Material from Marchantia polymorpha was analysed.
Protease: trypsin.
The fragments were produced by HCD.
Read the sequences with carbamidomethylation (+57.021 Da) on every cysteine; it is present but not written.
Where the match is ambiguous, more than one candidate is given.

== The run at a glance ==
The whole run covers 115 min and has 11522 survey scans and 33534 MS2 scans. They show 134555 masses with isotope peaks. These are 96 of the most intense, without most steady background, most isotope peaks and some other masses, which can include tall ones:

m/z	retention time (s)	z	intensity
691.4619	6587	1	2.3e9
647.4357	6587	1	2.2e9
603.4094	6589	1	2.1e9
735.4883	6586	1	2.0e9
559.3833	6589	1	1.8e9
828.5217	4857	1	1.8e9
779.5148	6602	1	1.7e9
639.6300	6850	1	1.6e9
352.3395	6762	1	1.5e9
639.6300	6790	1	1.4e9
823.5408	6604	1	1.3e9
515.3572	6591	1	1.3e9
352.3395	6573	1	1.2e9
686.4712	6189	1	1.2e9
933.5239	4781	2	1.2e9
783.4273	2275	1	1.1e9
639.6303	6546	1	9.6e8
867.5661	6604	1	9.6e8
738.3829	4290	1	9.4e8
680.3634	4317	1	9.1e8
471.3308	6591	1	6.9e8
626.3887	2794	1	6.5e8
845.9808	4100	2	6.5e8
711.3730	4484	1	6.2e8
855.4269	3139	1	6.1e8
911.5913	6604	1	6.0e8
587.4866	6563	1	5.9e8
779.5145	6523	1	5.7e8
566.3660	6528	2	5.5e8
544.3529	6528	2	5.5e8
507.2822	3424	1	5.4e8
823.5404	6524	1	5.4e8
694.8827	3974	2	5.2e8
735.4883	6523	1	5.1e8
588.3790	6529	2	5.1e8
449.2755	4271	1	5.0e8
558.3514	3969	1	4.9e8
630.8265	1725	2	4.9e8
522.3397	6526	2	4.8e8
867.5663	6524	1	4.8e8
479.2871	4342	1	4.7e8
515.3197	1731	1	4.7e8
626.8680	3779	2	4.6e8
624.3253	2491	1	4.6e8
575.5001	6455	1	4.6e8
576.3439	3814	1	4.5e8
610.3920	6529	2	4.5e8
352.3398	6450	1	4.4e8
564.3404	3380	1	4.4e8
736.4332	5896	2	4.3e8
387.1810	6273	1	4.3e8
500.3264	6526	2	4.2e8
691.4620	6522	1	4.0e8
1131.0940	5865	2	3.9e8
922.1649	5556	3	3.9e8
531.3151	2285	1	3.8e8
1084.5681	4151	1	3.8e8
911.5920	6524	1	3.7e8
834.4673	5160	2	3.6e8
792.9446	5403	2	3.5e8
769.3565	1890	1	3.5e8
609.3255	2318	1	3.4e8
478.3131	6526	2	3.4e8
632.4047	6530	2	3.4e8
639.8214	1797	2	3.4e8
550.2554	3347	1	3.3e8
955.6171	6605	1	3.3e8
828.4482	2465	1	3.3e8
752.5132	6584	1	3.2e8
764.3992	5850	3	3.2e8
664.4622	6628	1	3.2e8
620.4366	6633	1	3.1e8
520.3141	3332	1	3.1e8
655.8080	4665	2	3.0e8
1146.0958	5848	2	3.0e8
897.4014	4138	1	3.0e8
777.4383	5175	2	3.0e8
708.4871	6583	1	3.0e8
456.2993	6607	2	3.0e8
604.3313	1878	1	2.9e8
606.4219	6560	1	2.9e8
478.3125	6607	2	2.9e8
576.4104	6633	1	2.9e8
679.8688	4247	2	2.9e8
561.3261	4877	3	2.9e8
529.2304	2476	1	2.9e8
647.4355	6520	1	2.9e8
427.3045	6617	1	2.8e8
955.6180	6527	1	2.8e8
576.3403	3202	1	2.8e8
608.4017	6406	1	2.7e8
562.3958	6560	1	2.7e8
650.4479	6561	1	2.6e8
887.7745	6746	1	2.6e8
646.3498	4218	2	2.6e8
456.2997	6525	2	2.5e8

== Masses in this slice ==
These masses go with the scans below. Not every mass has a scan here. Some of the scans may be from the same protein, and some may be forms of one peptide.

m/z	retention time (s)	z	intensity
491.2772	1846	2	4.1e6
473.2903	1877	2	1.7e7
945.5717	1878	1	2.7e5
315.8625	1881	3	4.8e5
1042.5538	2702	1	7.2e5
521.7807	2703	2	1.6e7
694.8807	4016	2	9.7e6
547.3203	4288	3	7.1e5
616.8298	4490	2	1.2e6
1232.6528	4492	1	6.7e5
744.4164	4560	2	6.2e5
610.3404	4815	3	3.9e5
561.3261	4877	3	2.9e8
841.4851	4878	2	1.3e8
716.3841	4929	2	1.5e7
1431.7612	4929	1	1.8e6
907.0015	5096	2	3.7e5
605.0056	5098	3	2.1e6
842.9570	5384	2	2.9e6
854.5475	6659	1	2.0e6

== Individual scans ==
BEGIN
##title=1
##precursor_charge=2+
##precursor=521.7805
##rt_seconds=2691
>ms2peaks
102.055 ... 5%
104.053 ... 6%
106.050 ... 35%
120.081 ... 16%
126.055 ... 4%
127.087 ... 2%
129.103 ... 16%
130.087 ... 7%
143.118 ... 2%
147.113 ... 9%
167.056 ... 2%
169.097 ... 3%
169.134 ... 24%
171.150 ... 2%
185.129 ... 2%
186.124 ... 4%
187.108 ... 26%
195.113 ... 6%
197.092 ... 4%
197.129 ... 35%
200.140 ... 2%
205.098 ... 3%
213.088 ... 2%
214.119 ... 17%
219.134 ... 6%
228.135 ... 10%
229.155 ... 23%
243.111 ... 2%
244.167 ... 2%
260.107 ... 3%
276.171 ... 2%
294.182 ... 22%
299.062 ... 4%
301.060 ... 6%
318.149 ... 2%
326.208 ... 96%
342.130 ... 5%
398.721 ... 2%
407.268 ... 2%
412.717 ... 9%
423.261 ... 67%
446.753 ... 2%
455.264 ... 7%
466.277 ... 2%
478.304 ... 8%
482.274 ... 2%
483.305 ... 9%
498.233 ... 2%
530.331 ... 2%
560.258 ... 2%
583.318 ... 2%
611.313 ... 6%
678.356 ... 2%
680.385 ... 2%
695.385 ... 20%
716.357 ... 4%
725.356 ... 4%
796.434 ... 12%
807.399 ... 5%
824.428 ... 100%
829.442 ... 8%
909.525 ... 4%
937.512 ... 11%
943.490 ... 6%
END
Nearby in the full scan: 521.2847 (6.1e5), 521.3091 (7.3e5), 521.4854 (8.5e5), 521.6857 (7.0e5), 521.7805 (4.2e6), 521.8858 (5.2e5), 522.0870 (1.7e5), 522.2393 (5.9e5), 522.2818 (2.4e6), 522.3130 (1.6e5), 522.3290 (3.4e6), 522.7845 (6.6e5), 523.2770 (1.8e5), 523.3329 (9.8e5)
Peaks accounted for: 106.050 y(1) +S, 219.134 y(2) +I, 560.258 y(5) +PDE, 716.357 y(6) +R, 829.442 y(7) +I, 943.490 y(8) +N, 214.119 b(2) +VN, 483.305 b(4) +IR, 695.385 b(6) +PD, 824.428 b(7) +E, 412.717 b(7)^2+, 937.512 b(8) +I, 197.092 b(2)-NH3, 466.277 b(4)-NH3, 678.356 b(6)-NH3, 807.399 b(7)-NH3, 186.124 a(2), 796.434 a(7), 342.130 PDE internal, 482.274 IRPD internal, 498.233 RPDE internal, 102.055 imm(E)
Best hit: VNIRPDEIS
Estimated confidence: 0.99
Protein: ATP synthase subunit alpha, chloroplastic (atpA, P06283)

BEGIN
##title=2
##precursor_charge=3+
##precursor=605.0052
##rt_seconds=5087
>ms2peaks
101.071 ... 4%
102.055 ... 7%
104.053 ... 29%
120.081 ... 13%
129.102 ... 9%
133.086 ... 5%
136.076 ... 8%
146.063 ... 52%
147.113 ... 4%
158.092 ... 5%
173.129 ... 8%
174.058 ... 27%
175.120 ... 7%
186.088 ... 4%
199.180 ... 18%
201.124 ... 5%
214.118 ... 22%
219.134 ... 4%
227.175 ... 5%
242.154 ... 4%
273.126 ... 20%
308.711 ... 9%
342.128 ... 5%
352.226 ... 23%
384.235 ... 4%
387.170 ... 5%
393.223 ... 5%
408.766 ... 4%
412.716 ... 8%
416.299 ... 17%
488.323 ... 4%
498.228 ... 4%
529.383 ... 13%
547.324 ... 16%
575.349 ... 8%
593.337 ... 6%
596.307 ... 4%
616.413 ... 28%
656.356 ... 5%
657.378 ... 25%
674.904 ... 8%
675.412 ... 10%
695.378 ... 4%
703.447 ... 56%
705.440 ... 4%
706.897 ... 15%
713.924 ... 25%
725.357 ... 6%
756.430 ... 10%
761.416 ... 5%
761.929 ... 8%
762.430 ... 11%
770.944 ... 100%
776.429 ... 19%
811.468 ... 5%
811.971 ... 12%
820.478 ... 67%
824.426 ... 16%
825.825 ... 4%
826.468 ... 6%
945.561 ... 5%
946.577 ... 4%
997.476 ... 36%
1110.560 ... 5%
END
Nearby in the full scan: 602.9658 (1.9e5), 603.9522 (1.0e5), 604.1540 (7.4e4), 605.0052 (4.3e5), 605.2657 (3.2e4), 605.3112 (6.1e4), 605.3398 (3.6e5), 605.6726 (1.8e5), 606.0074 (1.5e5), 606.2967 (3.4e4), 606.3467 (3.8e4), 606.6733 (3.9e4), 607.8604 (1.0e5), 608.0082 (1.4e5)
Peaks accounted for: 147.113 y(1) +K, 416.299 y(3) +IR, 529.383 y(4) +I, 616.413 y(5) +S, 308.711 y(5)^2+, 703.447 y(6) +S, 352.226 y(6)^2+, 408.766 y(7)^2+ +I, 657.378 y(11)^2+, 713.924 y(12)^2+ +I, 770.944 y(13)^2+ +N, 820.478 y(14)^2+ +V, 547.324 y(14)^3+, 174.058 b(1) +[+42.0106]-M, 273.126 b(2) +V, 387.170 b(3) +N, 656.356 b(5) +IR, 997.476 b(8) +PDE, 1110.560 b(9) +I, 129.102 y(1)-H2O, 762.430 y(13)-NH3^2+, 811.468 y(14)-H2O^2+, 811.971 y(14)-NH3^2+, 146.063 a(1), 173.129 IS-CO internal, 199.180 II-CO internal, 201.124 IS internal, 214.118 VN internal, 227.175 II internal, 342.128 PDE internal, 384.235 NIR internal, 498.228 RPDE internal, 102.055 imm(E), 104.053 imm(M)
Best hit: [+42.0106]-MVNIRPDEISSIIRK
Estimated confidence: 0.99
Protein: ATP synthase subunit alpha, chloroplastic (atpA, P06283)

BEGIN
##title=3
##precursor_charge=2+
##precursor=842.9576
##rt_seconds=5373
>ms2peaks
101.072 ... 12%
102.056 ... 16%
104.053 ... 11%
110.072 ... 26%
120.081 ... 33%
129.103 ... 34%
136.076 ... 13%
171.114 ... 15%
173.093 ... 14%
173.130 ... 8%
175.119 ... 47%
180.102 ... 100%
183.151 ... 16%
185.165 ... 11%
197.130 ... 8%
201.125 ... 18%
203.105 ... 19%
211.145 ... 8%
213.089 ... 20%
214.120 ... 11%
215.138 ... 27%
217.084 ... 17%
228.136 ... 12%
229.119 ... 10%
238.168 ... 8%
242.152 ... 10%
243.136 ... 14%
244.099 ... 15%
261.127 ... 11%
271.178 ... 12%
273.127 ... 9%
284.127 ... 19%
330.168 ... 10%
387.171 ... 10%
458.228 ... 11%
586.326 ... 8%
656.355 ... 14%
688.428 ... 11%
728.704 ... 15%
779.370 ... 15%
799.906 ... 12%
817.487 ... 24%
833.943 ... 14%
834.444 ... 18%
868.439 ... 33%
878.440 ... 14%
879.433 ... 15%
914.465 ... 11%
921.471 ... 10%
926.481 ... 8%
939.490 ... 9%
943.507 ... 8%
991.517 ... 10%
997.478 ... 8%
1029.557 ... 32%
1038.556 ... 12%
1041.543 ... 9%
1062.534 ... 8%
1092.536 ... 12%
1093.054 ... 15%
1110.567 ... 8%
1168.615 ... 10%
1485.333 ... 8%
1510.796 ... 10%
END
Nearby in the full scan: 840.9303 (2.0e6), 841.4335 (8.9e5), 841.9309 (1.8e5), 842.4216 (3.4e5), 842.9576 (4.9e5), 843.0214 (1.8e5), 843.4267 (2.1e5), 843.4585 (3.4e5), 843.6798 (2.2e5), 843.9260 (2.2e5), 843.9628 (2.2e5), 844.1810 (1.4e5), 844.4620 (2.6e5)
Against scan 2, the neutral mass is about 128.09 Da lighter. The peaks in common include that scan's b(2), b(3), b(5), b(8) and b(9).
Peaks accounted for: 175.119 y(1) +R, 1029.557 y(9), 273.127 b(2) +[+42.0106]-MV, 387.171 b(3) +N, 656.355 b(5) +IR, 868.439 b(7) +PD, 997.478 b(8) +E, 1110.567 b(9) +I, 1510.796 b(13), 271.178 y(2)-NH3, 833.943 precursor-H2O^2+, 834.444 precursor-NH3^2+, 330.168 EIS internal, 102.056 imm(E), 104.053 imm(M)
Best hit: [+42.0106]-MVNIRPDEISSIIR
Estimated confidence: 0.99
Protein: ATP synthase subunit alpha, chloroplastic (atpA, P06283)

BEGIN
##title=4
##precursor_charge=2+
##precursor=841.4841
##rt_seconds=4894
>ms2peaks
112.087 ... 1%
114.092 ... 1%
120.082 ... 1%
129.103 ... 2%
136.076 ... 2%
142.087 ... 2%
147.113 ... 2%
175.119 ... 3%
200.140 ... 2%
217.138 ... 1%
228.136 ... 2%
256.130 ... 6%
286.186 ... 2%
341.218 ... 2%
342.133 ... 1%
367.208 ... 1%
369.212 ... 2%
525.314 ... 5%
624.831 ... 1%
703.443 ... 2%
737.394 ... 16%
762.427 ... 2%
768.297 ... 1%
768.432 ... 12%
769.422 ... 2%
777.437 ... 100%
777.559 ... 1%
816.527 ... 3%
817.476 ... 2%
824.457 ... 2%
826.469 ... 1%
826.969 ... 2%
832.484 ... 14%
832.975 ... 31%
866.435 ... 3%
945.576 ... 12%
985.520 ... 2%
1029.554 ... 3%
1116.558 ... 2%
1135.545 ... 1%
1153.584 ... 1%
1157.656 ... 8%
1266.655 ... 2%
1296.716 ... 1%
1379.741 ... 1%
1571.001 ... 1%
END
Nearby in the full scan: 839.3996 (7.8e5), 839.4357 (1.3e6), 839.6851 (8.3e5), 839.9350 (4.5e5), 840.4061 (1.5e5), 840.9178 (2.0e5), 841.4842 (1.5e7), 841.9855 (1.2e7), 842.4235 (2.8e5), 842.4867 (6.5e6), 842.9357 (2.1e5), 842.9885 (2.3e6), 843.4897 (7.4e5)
Relative to scan 2, this peptide measures about 131.04 Da lighter. Shared peaks include that scan's y(1) and y(6). Shifted by that mass: that scan's b(2) to 142.087 (b(1) here), b(3) to 256.130 (b(2) here), b(5) to 525.314 (b(4) here), b(8) to 866.435 (b(7) here).
Peaks accounted for: 147.113 y(1) +K, 703.443 y(6), 816.527 y(7) +I, 945.576 y(8) +E, 1157.656 y(10) +PD, 142.087 b(1) +[+42.0106]-V, 256.130 b(2) +N, 369.212 b(3) +I, 525.314 b(4) +R, 737.394 b(6) +PD, 866.435 b(7) +E, 1153.584 b(10) +ISS, 1266.655 b(11) +I, 1379.741 b(12) +I, 768.432 b(13)^2+ +R, 129.103 y(1)-H2O, 286.186 y(2)-NH3, 1296.716 y(11)-NH3, 762.427 y(13)-NH3^2+, 624.831 b(11)-H2O^2+, 114.092 a(1), 228.136 a(2), 341.218 a(3), 832.484 precursor-H2O^2+, 832.975 precursor-NH3^2+, 112.087 imm(R-NH3)
Best hit: [+42.0106]-VNIRPDEISSIIRK
Estimated confidence: 0.99
Protein: ATP synthase subunit alpha, chloroplastic (atpA, P06283)

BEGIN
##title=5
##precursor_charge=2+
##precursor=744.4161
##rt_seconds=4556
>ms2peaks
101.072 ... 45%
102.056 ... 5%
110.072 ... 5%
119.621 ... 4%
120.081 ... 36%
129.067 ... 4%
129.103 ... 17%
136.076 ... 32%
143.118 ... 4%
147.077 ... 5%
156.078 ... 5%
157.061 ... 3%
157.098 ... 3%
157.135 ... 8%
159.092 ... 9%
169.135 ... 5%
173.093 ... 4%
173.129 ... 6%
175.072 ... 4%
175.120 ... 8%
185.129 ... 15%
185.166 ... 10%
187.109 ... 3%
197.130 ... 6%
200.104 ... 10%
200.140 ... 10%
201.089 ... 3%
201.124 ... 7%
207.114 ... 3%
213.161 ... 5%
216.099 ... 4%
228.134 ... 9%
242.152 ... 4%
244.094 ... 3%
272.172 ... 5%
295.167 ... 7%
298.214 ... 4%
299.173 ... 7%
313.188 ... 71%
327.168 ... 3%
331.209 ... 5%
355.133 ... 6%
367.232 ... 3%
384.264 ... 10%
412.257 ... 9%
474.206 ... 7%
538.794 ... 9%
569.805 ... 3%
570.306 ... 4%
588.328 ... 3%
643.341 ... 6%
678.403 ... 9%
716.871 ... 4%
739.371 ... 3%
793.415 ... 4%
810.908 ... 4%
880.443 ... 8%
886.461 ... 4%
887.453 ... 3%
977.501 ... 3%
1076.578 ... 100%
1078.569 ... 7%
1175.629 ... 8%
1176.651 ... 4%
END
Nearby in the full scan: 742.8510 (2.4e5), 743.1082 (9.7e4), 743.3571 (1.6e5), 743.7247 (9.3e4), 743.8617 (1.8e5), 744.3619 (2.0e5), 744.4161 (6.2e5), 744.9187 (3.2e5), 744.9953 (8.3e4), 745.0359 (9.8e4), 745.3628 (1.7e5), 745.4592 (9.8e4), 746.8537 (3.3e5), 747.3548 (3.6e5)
Peaks accounted for: 331.209 y(3) +GRV, 678.403 y(6) +AYL, 793.415 y(7) +D, 880.443 y(8) +S, 1076.578 y(10) +PV, 538.794 y(10)^2+, 1175.629 y(11) +V, 588.328 y(11)^2+, 185.129 b(2) +IA, 313.188 b(3) +Q, 412.257 b(4) +V, 643.341 y(12)-H2O^2+, 157.135 a(2), 384.264 a(4), 169.135 VP-CO internal, 187.109 VS internal, 197.130 VP internal, 200.104 AQ internal, 200.140 QV-CO internal, 228.134 QV internal, 299.173 AQV internal, 101.072 imm(Q), 136.076 imm(Y)
Best hit: IAQVPVSDAYLGRV
Estimated confidence: 0.99
Protein: a variant or close relative of ATP synthase subunit alpha, chloroplastic (atpA, P06283)

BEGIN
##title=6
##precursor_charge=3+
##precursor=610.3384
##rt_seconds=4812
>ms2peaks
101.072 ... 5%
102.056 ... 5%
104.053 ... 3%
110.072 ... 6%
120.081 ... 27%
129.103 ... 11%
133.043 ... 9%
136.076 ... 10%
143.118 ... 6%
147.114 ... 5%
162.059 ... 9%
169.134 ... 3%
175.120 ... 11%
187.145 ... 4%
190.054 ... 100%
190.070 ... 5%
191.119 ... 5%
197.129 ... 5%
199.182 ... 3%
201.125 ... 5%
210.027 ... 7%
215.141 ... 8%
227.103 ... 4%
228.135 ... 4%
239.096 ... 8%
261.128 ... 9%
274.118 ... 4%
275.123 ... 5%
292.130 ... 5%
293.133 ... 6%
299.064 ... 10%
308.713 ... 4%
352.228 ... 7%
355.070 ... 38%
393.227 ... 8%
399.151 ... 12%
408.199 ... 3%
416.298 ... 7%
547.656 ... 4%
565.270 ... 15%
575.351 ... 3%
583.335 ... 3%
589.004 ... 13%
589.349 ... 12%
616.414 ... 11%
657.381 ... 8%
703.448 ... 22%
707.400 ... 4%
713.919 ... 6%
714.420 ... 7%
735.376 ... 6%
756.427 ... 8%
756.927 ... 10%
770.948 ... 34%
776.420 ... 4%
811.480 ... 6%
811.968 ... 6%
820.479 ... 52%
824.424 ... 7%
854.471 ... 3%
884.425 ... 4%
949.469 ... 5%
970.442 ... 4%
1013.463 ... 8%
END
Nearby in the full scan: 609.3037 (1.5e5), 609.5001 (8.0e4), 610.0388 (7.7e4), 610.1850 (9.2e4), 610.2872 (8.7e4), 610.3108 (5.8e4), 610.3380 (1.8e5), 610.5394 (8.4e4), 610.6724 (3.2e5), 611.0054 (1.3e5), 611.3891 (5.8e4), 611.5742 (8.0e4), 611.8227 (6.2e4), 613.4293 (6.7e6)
Against scan 2, this peptide measures about 16.00 Da heavier. The peaks in common include that scan's y(5), y(5)^2+, y(6), y(6)^2+, y(11)^2+, y(12)^2+, y(13)^2+ and y(14)^2+. Moved by the same mass: that scan's b(1) to 190.054, b(8) to 1013.463.
Peaks accounted for: 147.114 y(1) +K, 416.298 y(3) +IR, 616.414 y(5) +SI, 308.713 y(5)^2+, 703.448 y(6) +S, 352.228 y(6)^2+, 657.381 y(11)^2+, 713.919 y(12)^2+ +I, 770.948 y(13)^2+ +N, 820.479 y(14)^2+ +V, 190.054 b(1) +[+42.0106]-M[+15.9949], 884.425 b(7), 1013.463 b(8) +E, 129.103 y(1)-H2O, 811.480 y(14)-H2O^2+, 811.968 y(14)-NH3^2+, 949.469 b(8)-CH4SO, 162.059 a(1), 261.128 a(2), 589.004 precursor-CH4SO^3+, 201.125 IS internal, 228.135 NI internal, 102.056 imm(E), 104.053 imm(M), 714.420 y(12)^2+ isotope
Best hit: [+42.0106]-M[+15.9949]VNIRPDEISSIIRK
Estimated confidence: 0.99
Protein: ATP synthase subunit alpha, chloroplastic (atpA, P06283)

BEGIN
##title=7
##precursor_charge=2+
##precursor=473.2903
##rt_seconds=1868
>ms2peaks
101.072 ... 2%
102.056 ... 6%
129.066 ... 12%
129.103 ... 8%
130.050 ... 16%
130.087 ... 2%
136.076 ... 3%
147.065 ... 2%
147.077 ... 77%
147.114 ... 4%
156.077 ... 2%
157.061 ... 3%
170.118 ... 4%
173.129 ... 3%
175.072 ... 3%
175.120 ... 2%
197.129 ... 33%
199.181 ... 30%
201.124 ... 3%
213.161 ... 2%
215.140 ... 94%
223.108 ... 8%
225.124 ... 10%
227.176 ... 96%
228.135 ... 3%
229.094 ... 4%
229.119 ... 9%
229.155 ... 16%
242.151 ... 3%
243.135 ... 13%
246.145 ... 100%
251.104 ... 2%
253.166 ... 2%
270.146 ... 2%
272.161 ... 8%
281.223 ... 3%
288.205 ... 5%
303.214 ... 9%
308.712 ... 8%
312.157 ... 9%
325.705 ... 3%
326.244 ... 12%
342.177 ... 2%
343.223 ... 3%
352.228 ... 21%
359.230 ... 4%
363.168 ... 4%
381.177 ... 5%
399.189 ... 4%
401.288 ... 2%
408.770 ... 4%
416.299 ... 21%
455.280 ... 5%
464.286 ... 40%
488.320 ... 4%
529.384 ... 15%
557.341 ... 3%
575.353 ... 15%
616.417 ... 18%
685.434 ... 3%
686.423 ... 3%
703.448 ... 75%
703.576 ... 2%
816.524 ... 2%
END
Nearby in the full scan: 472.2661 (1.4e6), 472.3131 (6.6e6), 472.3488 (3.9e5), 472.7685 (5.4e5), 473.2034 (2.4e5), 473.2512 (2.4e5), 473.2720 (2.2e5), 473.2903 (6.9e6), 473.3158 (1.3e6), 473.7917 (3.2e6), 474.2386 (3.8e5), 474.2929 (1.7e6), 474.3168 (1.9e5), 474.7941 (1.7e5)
Against scan 2, this peptide measures about 867.43 Da lighter. Recurring here: scan 2's y(1), y(3), y(4), y(5), y(5)^2+, y(6), y(6)^2+ and y(7)^2+. Shifted by that mass: that scan's b(9) to 243.135 (b(2) here).
Peaks accounted for: 147.114 y(1) +K, 303.214 y(2) +R, 416.299 y(3) +I, 529.384 y(4) +I, 616.417 y(5) +S, 308.712 y(5)^2+, 703.448 y(6) +S, 352.228 y(6)^2+, 408.770 y(7)^2+ +I, 243.135 b(2) +EI, 129.103 y(1)-H2O, 130.087 y(1)-NH3, 685.434 y(6)-H2O, 686.423 y(6)-NH3, 343.223 y(6)-H2O^2+, 225.124 b(2)-H2O, 312.157 b(3)-H2O, 399.189 b(4)-H2O, 102.056 a(1), 215.140 a(2), 464.286 precursor-H2O^2+, 147.077 SS-CO internal, 157.061 SS-H2O internal, 173.129 IS-CO internal, 175.072 SS internal, 199.181 II-CO internal, 201.124 IS internal, 227.176 II internal
Best hit: EISSIIRK
Estimated confidence: 0.99
Protein: ATP synthase subunit alpha, chloroplastic (atpA, P06283)

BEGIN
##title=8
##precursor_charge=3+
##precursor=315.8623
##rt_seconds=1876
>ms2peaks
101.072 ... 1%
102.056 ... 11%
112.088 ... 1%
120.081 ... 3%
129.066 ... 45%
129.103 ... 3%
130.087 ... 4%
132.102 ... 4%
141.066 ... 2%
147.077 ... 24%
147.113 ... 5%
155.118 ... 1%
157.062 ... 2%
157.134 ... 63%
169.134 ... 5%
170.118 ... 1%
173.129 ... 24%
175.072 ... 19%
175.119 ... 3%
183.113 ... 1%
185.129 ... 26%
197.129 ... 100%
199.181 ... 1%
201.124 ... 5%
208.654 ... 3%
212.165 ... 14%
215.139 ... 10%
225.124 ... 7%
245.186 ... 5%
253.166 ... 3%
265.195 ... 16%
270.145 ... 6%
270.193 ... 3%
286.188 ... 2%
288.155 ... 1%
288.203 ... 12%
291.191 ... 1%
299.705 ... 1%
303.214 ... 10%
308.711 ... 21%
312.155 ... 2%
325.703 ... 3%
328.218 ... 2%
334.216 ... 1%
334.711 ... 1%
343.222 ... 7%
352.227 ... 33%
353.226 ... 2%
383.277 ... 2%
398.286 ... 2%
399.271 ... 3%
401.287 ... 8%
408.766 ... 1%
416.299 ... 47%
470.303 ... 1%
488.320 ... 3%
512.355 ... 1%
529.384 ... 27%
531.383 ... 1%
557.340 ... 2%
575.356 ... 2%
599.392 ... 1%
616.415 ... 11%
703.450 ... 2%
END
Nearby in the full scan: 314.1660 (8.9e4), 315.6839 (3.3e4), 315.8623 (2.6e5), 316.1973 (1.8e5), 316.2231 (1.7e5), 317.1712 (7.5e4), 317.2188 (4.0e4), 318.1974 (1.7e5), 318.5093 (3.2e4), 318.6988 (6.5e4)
The same neutral mass as scan 7, in a different charge state and at about the same time. The peaks in common include that scan's y(2), y(3), y(4), y(5), y(5)^2+, y(6), y(6)^2+ and y(7)^2+.
Peaks accounted for: 147.113 y(1) +K, 303.214 y(2) +R, 416.299 y(3) +I, 208.654 y(3)^2+, 529.384 y(4) +I, 265.195 y(4)^2+, 616.415 y(5) +S, 308.711 y(5)^2+, 703.450 y(6) +S, 352.227 y(6)^2+, 408.766 y(7)^2+ +I, 129.103 y(1)-H2O, 130.087 y(1)-NH3, 286.188 y(2)-NH3, 398.286 y(3)-H2O, 399.271 y(3)-NH3, 512.355 y(4)-NH3, 599.392 y(5)-NH3, 299.705 y(5)-H2O^2+, 343.222 y(6)-H2O^2+, 225.124 b(2)-H2O, 312.155 b(3)-H2O, 102.056 a(1), 215.139 a(2), 270.145 ISS-H2O internal, 288.155 ISS internal, 383.277 IIR internal, 112.088 imm(R-NH3)
Best hit: EISSIIRK
Estimated confidence: 0.99
Protein: ATP synthase subunit alpha, chloroplastic (atpA, P06283)

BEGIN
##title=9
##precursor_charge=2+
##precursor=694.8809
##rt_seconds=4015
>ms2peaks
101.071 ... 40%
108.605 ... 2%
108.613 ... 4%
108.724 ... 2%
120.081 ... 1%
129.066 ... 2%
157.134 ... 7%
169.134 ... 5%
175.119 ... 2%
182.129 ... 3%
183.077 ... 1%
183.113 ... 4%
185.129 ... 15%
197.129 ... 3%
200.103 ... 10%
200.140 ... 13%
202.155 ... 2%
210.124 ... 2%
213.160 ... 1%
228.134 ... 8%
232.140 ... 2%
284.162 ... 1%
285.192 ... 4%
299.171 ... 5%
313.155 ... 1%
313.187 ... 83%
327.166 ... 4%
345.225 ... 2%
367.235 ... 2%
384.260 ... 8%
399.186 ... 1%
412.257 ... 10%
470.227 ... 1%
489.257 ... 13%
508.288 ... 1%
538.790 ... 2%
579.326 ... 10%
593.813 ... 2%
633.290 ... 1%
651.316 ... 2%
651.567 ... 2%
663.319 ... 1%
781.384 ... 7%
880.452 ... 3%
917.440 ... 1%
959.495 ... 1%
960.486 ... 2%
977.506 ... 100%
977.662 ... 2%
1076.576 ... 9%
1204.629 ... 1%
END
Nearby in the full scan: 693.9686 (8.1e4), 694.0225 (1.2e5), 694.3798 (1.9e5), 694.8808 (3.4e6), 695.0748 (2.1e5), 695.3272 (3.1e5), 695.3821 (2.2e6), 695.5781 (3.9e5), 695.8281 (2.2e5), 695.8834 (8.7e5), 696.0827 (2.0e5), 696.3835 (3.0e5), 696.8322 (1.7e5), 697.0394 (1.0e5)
Against scan 5, the neutral mass is about 99.07 Da lighter. Recurring here: that scan's b(2), b(3) and b(4). Shifted by that mass, divided by the ion's charge: scan 5's y(3) to 232.140 (y(2) here), y(6) to 579.326 (y(5) here), y(8) to 781.384 (y(7) here), y(10) to 977.506 (y(9) here), y(10)^2+ to 489.257 (y(9)^2+ here).
Peaks accounted for: 175.119 y(1) +R, 232.140 y(2) +G, 345.225 y(3) +L, 508.288 y(4) +Y, 579.326 y(5) +A, 781.384 y(7) +SD, 880.452 y(8) +V, 977.506 y(9) +P, 489.257 y(9)^2+, 1076.576 y(10) +V, 538.790 y(10)^2+, 1204.629 y(11) +Q, 185.129 b(2) +IA, 313.187 b(3) +Q, 412.257 b(4) +V, 959.495 y(9)-H2O, 960.486 y(9)-NH3, 593.813 y(11)-H2O^2+, 157.134 a(2), 285.192 a(3), 384.260 a(4), 169.134 VP-CO internal, 197.129 VP internal, 200.103 AQ internal, 200.140 QV-CO internal, 228.134 QV internal, 284.162 PVS internal, 299.171 AQV internal, 399.186 PVSD internal, 470.227 PVSDA internal, 633.290 PVSDAY internal, 101.071 imm(Q)
Best hit: IAQVPVSDAYLGR
Estimated confidence: 0.99
Protein: a variant or close relative of ATP synthase subunit alpha, chloroplastic (atpA, P06283)

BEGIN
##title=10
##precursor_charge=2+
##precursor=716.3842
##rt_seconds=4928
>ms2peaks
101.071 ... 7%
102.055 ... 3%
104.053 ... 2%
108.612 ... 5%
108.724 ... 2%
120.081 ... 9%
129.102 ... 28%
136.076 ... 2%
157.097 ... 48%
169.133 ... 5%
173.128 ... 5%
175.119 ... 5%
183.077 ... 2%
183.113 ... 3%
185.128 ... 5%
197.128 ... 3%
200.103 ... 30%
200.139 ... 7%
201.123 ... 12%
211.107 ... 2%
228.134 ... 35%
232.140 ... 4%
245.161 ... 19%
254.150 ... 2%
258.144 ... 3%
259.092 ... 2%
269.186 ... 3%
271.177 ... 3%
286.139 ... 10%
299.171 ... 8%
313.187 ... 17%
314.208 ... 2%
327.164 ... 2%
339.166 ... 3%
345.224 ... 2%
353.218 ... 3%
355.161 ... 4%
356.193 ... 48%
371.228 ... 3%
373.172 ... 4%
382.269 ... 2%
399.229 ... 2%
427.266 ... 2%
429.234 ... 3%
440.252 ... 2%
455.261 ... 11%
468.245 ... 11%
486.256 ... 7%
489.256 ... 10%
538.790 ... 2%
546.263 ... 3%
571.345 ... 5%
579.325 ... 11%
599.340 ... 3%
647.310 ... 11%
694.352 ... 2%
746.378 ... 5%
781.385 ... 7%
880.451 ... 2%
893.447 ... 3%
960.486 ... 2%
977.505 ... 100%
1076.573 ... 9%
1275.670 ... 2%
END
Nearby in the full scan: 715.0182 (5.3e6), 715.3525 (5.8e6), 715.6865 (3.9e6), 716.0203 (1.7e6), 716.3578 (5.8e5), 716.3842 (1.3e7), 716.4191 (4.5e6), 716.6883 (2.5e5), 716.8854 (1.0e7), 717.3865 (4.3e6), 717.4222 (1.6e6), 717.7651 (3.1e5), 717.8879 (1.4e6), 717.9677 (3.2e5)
Relative to scan 9, this peptide measures about 43.01 Da heavier. The peaks in common include scan 9's y(3), y(5), y(7), y(8), y(9), y(9)^2+, y(10) and y(10)^2+. Moved by the same mass: that scan's b(2) to 228.134, b(3) to 356.193, b(4) to 455.261.
Peaks accounted for: 175.119 y(1) +R, 232.140 y(2) +G, 345.224 y(3) +L, 579.325 y(5) +AY, 694.352 y(6) +D, 781.385 y(7) +S, 880.451 y(8) +V, 977.505 y(9) +P, 489.256 y(9)^2+, 1076.573 y(10) +V, 538.790 y(10)^2+, 1275.670 y(12) +AQ, 157.097 b(1) +[+43.0058]-I, 228.134 b(2) +A, 356.193 b(3) +Q, 455.261 b(4) +V, 960.486 y(9)-NH3, 339.166 b(3)-NH3, 129.102 a(1), 200.139 a(2), 427.266 a(4), 169.133 VP-CO internal, 197.128 VP internal, 200.103 AQ internal, 299.171 AQV internal, 373.172 VSDA internal, 101.071 imm(Q), 136.076 imm(Y)
Best hit: [+43.0058]-IAQVPVSDAYLGR
Estimated confidence: 0.90
Protein: a variant or close relative of ATP synthase subunit alpha, chloroplastic (atpA, P06283)

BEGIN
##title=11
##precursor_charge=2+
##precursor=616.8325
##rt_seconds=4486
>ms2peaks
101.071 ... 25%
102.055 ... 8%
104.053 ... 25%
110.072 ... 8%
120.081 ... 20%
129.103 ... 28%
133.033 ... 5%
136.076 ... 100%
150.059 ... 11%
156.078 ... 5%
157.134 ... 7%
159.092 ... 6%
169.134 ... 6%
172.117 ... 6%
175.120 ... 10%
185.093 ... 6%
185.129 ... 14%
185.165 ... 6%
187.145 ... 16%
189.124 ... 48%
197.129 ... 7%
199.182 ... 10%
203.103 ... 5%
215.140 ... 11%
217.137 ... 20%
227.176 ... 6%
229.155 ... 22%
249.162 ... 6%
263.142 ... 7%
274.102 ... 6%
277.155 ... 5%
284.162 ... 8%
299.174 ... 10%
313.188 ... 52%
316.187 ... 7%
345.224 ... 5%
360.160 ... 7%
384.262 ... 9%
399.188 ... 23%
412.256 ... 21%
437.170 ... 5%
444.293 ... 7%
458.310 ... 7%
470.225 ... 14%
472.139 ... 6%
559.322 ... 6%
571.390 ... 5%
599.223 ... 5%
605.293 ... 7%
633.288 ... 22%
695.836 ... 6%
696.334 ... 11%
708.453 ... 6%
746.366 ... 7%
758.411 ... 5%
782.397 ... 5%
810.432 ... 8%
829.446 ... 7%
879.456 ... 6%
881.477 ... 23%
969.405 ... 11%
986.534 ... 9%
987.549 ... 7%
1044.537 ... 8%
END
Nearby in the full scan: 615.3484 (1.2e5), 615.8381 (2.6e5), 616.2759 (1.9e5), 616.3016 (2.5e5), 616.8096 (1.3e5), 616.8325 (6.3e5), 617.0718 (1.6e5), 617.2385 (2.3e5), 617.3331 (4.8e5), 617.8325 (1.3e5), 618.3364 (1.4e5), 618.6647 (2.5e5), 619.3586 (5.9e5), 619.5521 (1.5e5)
Compared with scan 9, this peptide measures about 156.10 Da lighter. Recurring here: scan 9's b(2), b(3) and b(4). Moved by the same mass: scan 9's y(3) to 189.124 (y(2) here).
Peaks accounted for: 189.124 y(2) +LG, 185.129 b(2) +IA, 313.188 b(3) +Q, 412.256 b(4) +V, 810.432 b(8), 881.477 b(9) +A, 1044.537 b(10) +Y, 157.134 a(2), 384.262 a(4), 274.102 SDA internal, 284.162 PVS internal, 299.174 AQV internal, 399.188 PVSD internal, 437.170 SDAY internal, 470.225 PVSDA internal, 633.288 PVSDAY internal, 101.071 imm(Q), 136.076 imm(Y)
Best hit: IAQVPVSDAYLG
Estimated confidence: 0.99
Protein: a variant or close relative of ATP synthase subunit alpha, chloroplastic (atpA, P06283)

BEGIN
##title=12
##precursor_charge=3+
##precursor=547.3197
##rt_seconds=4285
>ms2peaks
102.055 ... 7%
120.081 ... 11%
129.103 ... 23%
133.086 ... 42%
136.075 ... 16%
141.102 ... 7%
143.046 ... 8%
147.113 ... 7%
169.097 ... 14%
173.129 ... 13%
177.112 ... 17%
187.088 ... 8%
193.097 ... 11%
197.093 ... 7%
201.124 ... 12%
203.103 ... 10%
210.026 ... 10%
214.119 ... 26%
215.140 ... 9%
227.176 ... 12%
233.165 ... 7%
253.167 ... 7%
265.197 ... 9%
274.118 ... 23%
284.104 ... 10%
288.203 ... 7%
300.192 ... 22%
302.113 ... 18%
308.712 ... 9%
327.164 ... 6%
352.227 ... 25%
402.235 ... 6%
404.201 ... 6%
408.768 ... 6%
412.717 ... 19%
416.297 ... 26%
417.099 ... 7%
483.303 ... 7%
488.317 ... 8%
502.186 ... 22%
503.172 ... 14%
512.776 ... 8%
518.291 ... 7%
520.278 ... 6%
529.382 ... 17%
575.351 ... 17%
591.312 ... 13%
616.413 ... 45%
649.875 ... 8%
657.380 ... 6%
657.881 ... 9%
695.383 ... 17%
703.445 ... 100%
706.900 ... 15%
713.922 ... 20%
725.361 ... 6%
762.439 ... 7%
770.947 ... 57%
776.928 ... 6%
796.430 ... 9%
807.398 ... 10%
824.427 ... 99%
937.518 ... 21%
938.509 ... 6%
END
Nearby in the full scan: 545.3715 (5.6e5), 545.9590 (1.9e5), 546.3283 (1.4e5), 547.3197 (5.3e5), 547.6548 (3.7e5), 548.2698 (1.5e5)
Relative to scan 4, this peptide measures about 42.02 Da lighter. The peaks in common include scan 4's y(1) and y(6). Moved by the same mass: that scan's b(2) to 214.119, b(4) to 483.303, b(6) to 695.383, b(7) to 824.427.
Peaks accounted for: 147.113 y(1) +K, 416.297 y(3) +IR, 529.382 y(4) +I, 265.197 y(4)^2+, 616.413 y(5) +S, 308.712 y(5)^2+, 703.445 y(6) +S, 352.227 y(6)^2+, 408.768 y(7)^2+ +I, 657.380 y(11)^2+, 713.922 y(12)^2+ +I, 770.947 y(13)^2+ +N, 214.119 b(2) +VN, 483.303 b(4) +IR, 695.383 b(6) +PD, 824.427 b(7) +E, 412.717 b(7)^2+, 937.518 b(8) +I, 512.776 b(9)^2+ +S, 129.103 y(1)-H2O, 762.439 y(13)-NH3^2+, 197.093 b(2)-NH3, 807.398 b(7)-NH3, 404.201 b(7)-NH3^2+, 796.430 a(7), 173.129 IS-CO internal, 201.124 IS internal, 227.176 II internal, 102.055 imm(E), 657.881 y(11)^2+ isotope
Best hit: VNIRPDEISSIIRK
Estimated confidence: 0.99
Protein: ATP synthase subunit alpha, chloroplastic (atpA, P06283)

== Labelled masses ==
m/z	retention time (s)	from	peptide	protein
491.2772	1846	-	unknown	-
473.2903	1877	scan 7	EISSIIRK	atpA
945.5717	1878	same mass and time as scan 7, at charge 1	EISSIIRK	atpA
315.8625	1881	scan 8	EISSIIRK	atpA
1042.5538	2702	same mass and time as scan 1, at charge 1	VNIRPDEIS	atpA
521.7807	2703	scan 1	VNIRPDEIS	atpA
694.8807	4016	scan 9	IAQVPVSDAYLGR	a variant or close relative of atpA
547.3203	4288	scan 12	VNIRPDEISSIIRK	atpA
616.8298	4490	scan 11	IAQVPVSDAYLG	a variant or close relative of atpA
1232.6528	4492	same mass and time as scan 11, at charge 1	IAQVPVSDAYLG	a variant or close relative of atpA
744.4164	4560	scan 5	IAQVPVSDAYLGRV	a variant or close relative of atpA
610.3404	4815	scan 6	[+42.0106]-M[+15.9949]VNIRPDEISSIIRK	atpA
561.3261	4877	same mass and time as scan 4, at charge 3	[+42.0106]-VNIRPDEISSIIRK	atpA
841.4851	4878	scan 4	[+42.0106]-VNIRPDEISSIIRK	atpA
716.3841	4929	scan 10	[+43.0058]-IAQVPVSDAYLGR	a variant or close relative of atpA
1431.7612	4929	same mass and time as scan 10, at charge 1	[+43.0058]-IAQVPVSDAYLGR	a variant or close relative of atpA
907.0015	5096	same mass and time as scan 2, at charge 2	[+42.0106]-MVNIRPDEISSIIRK	atpA
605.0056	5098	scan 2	[+42.0106]-MVNIRPDEISSIIRK	atpA
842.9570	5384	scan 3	[+42.0106]-MVNIRPDEISSIIR	atpA
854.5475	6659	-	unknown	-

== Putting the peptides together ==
- Scans 1, 2, 3, 4, 5, 6, 7, 8, 9, 10, 11 and 12: 8 peptides of ATP synthase subunit alpha, chloroplastic (atpA, P06283) or of its close relatives.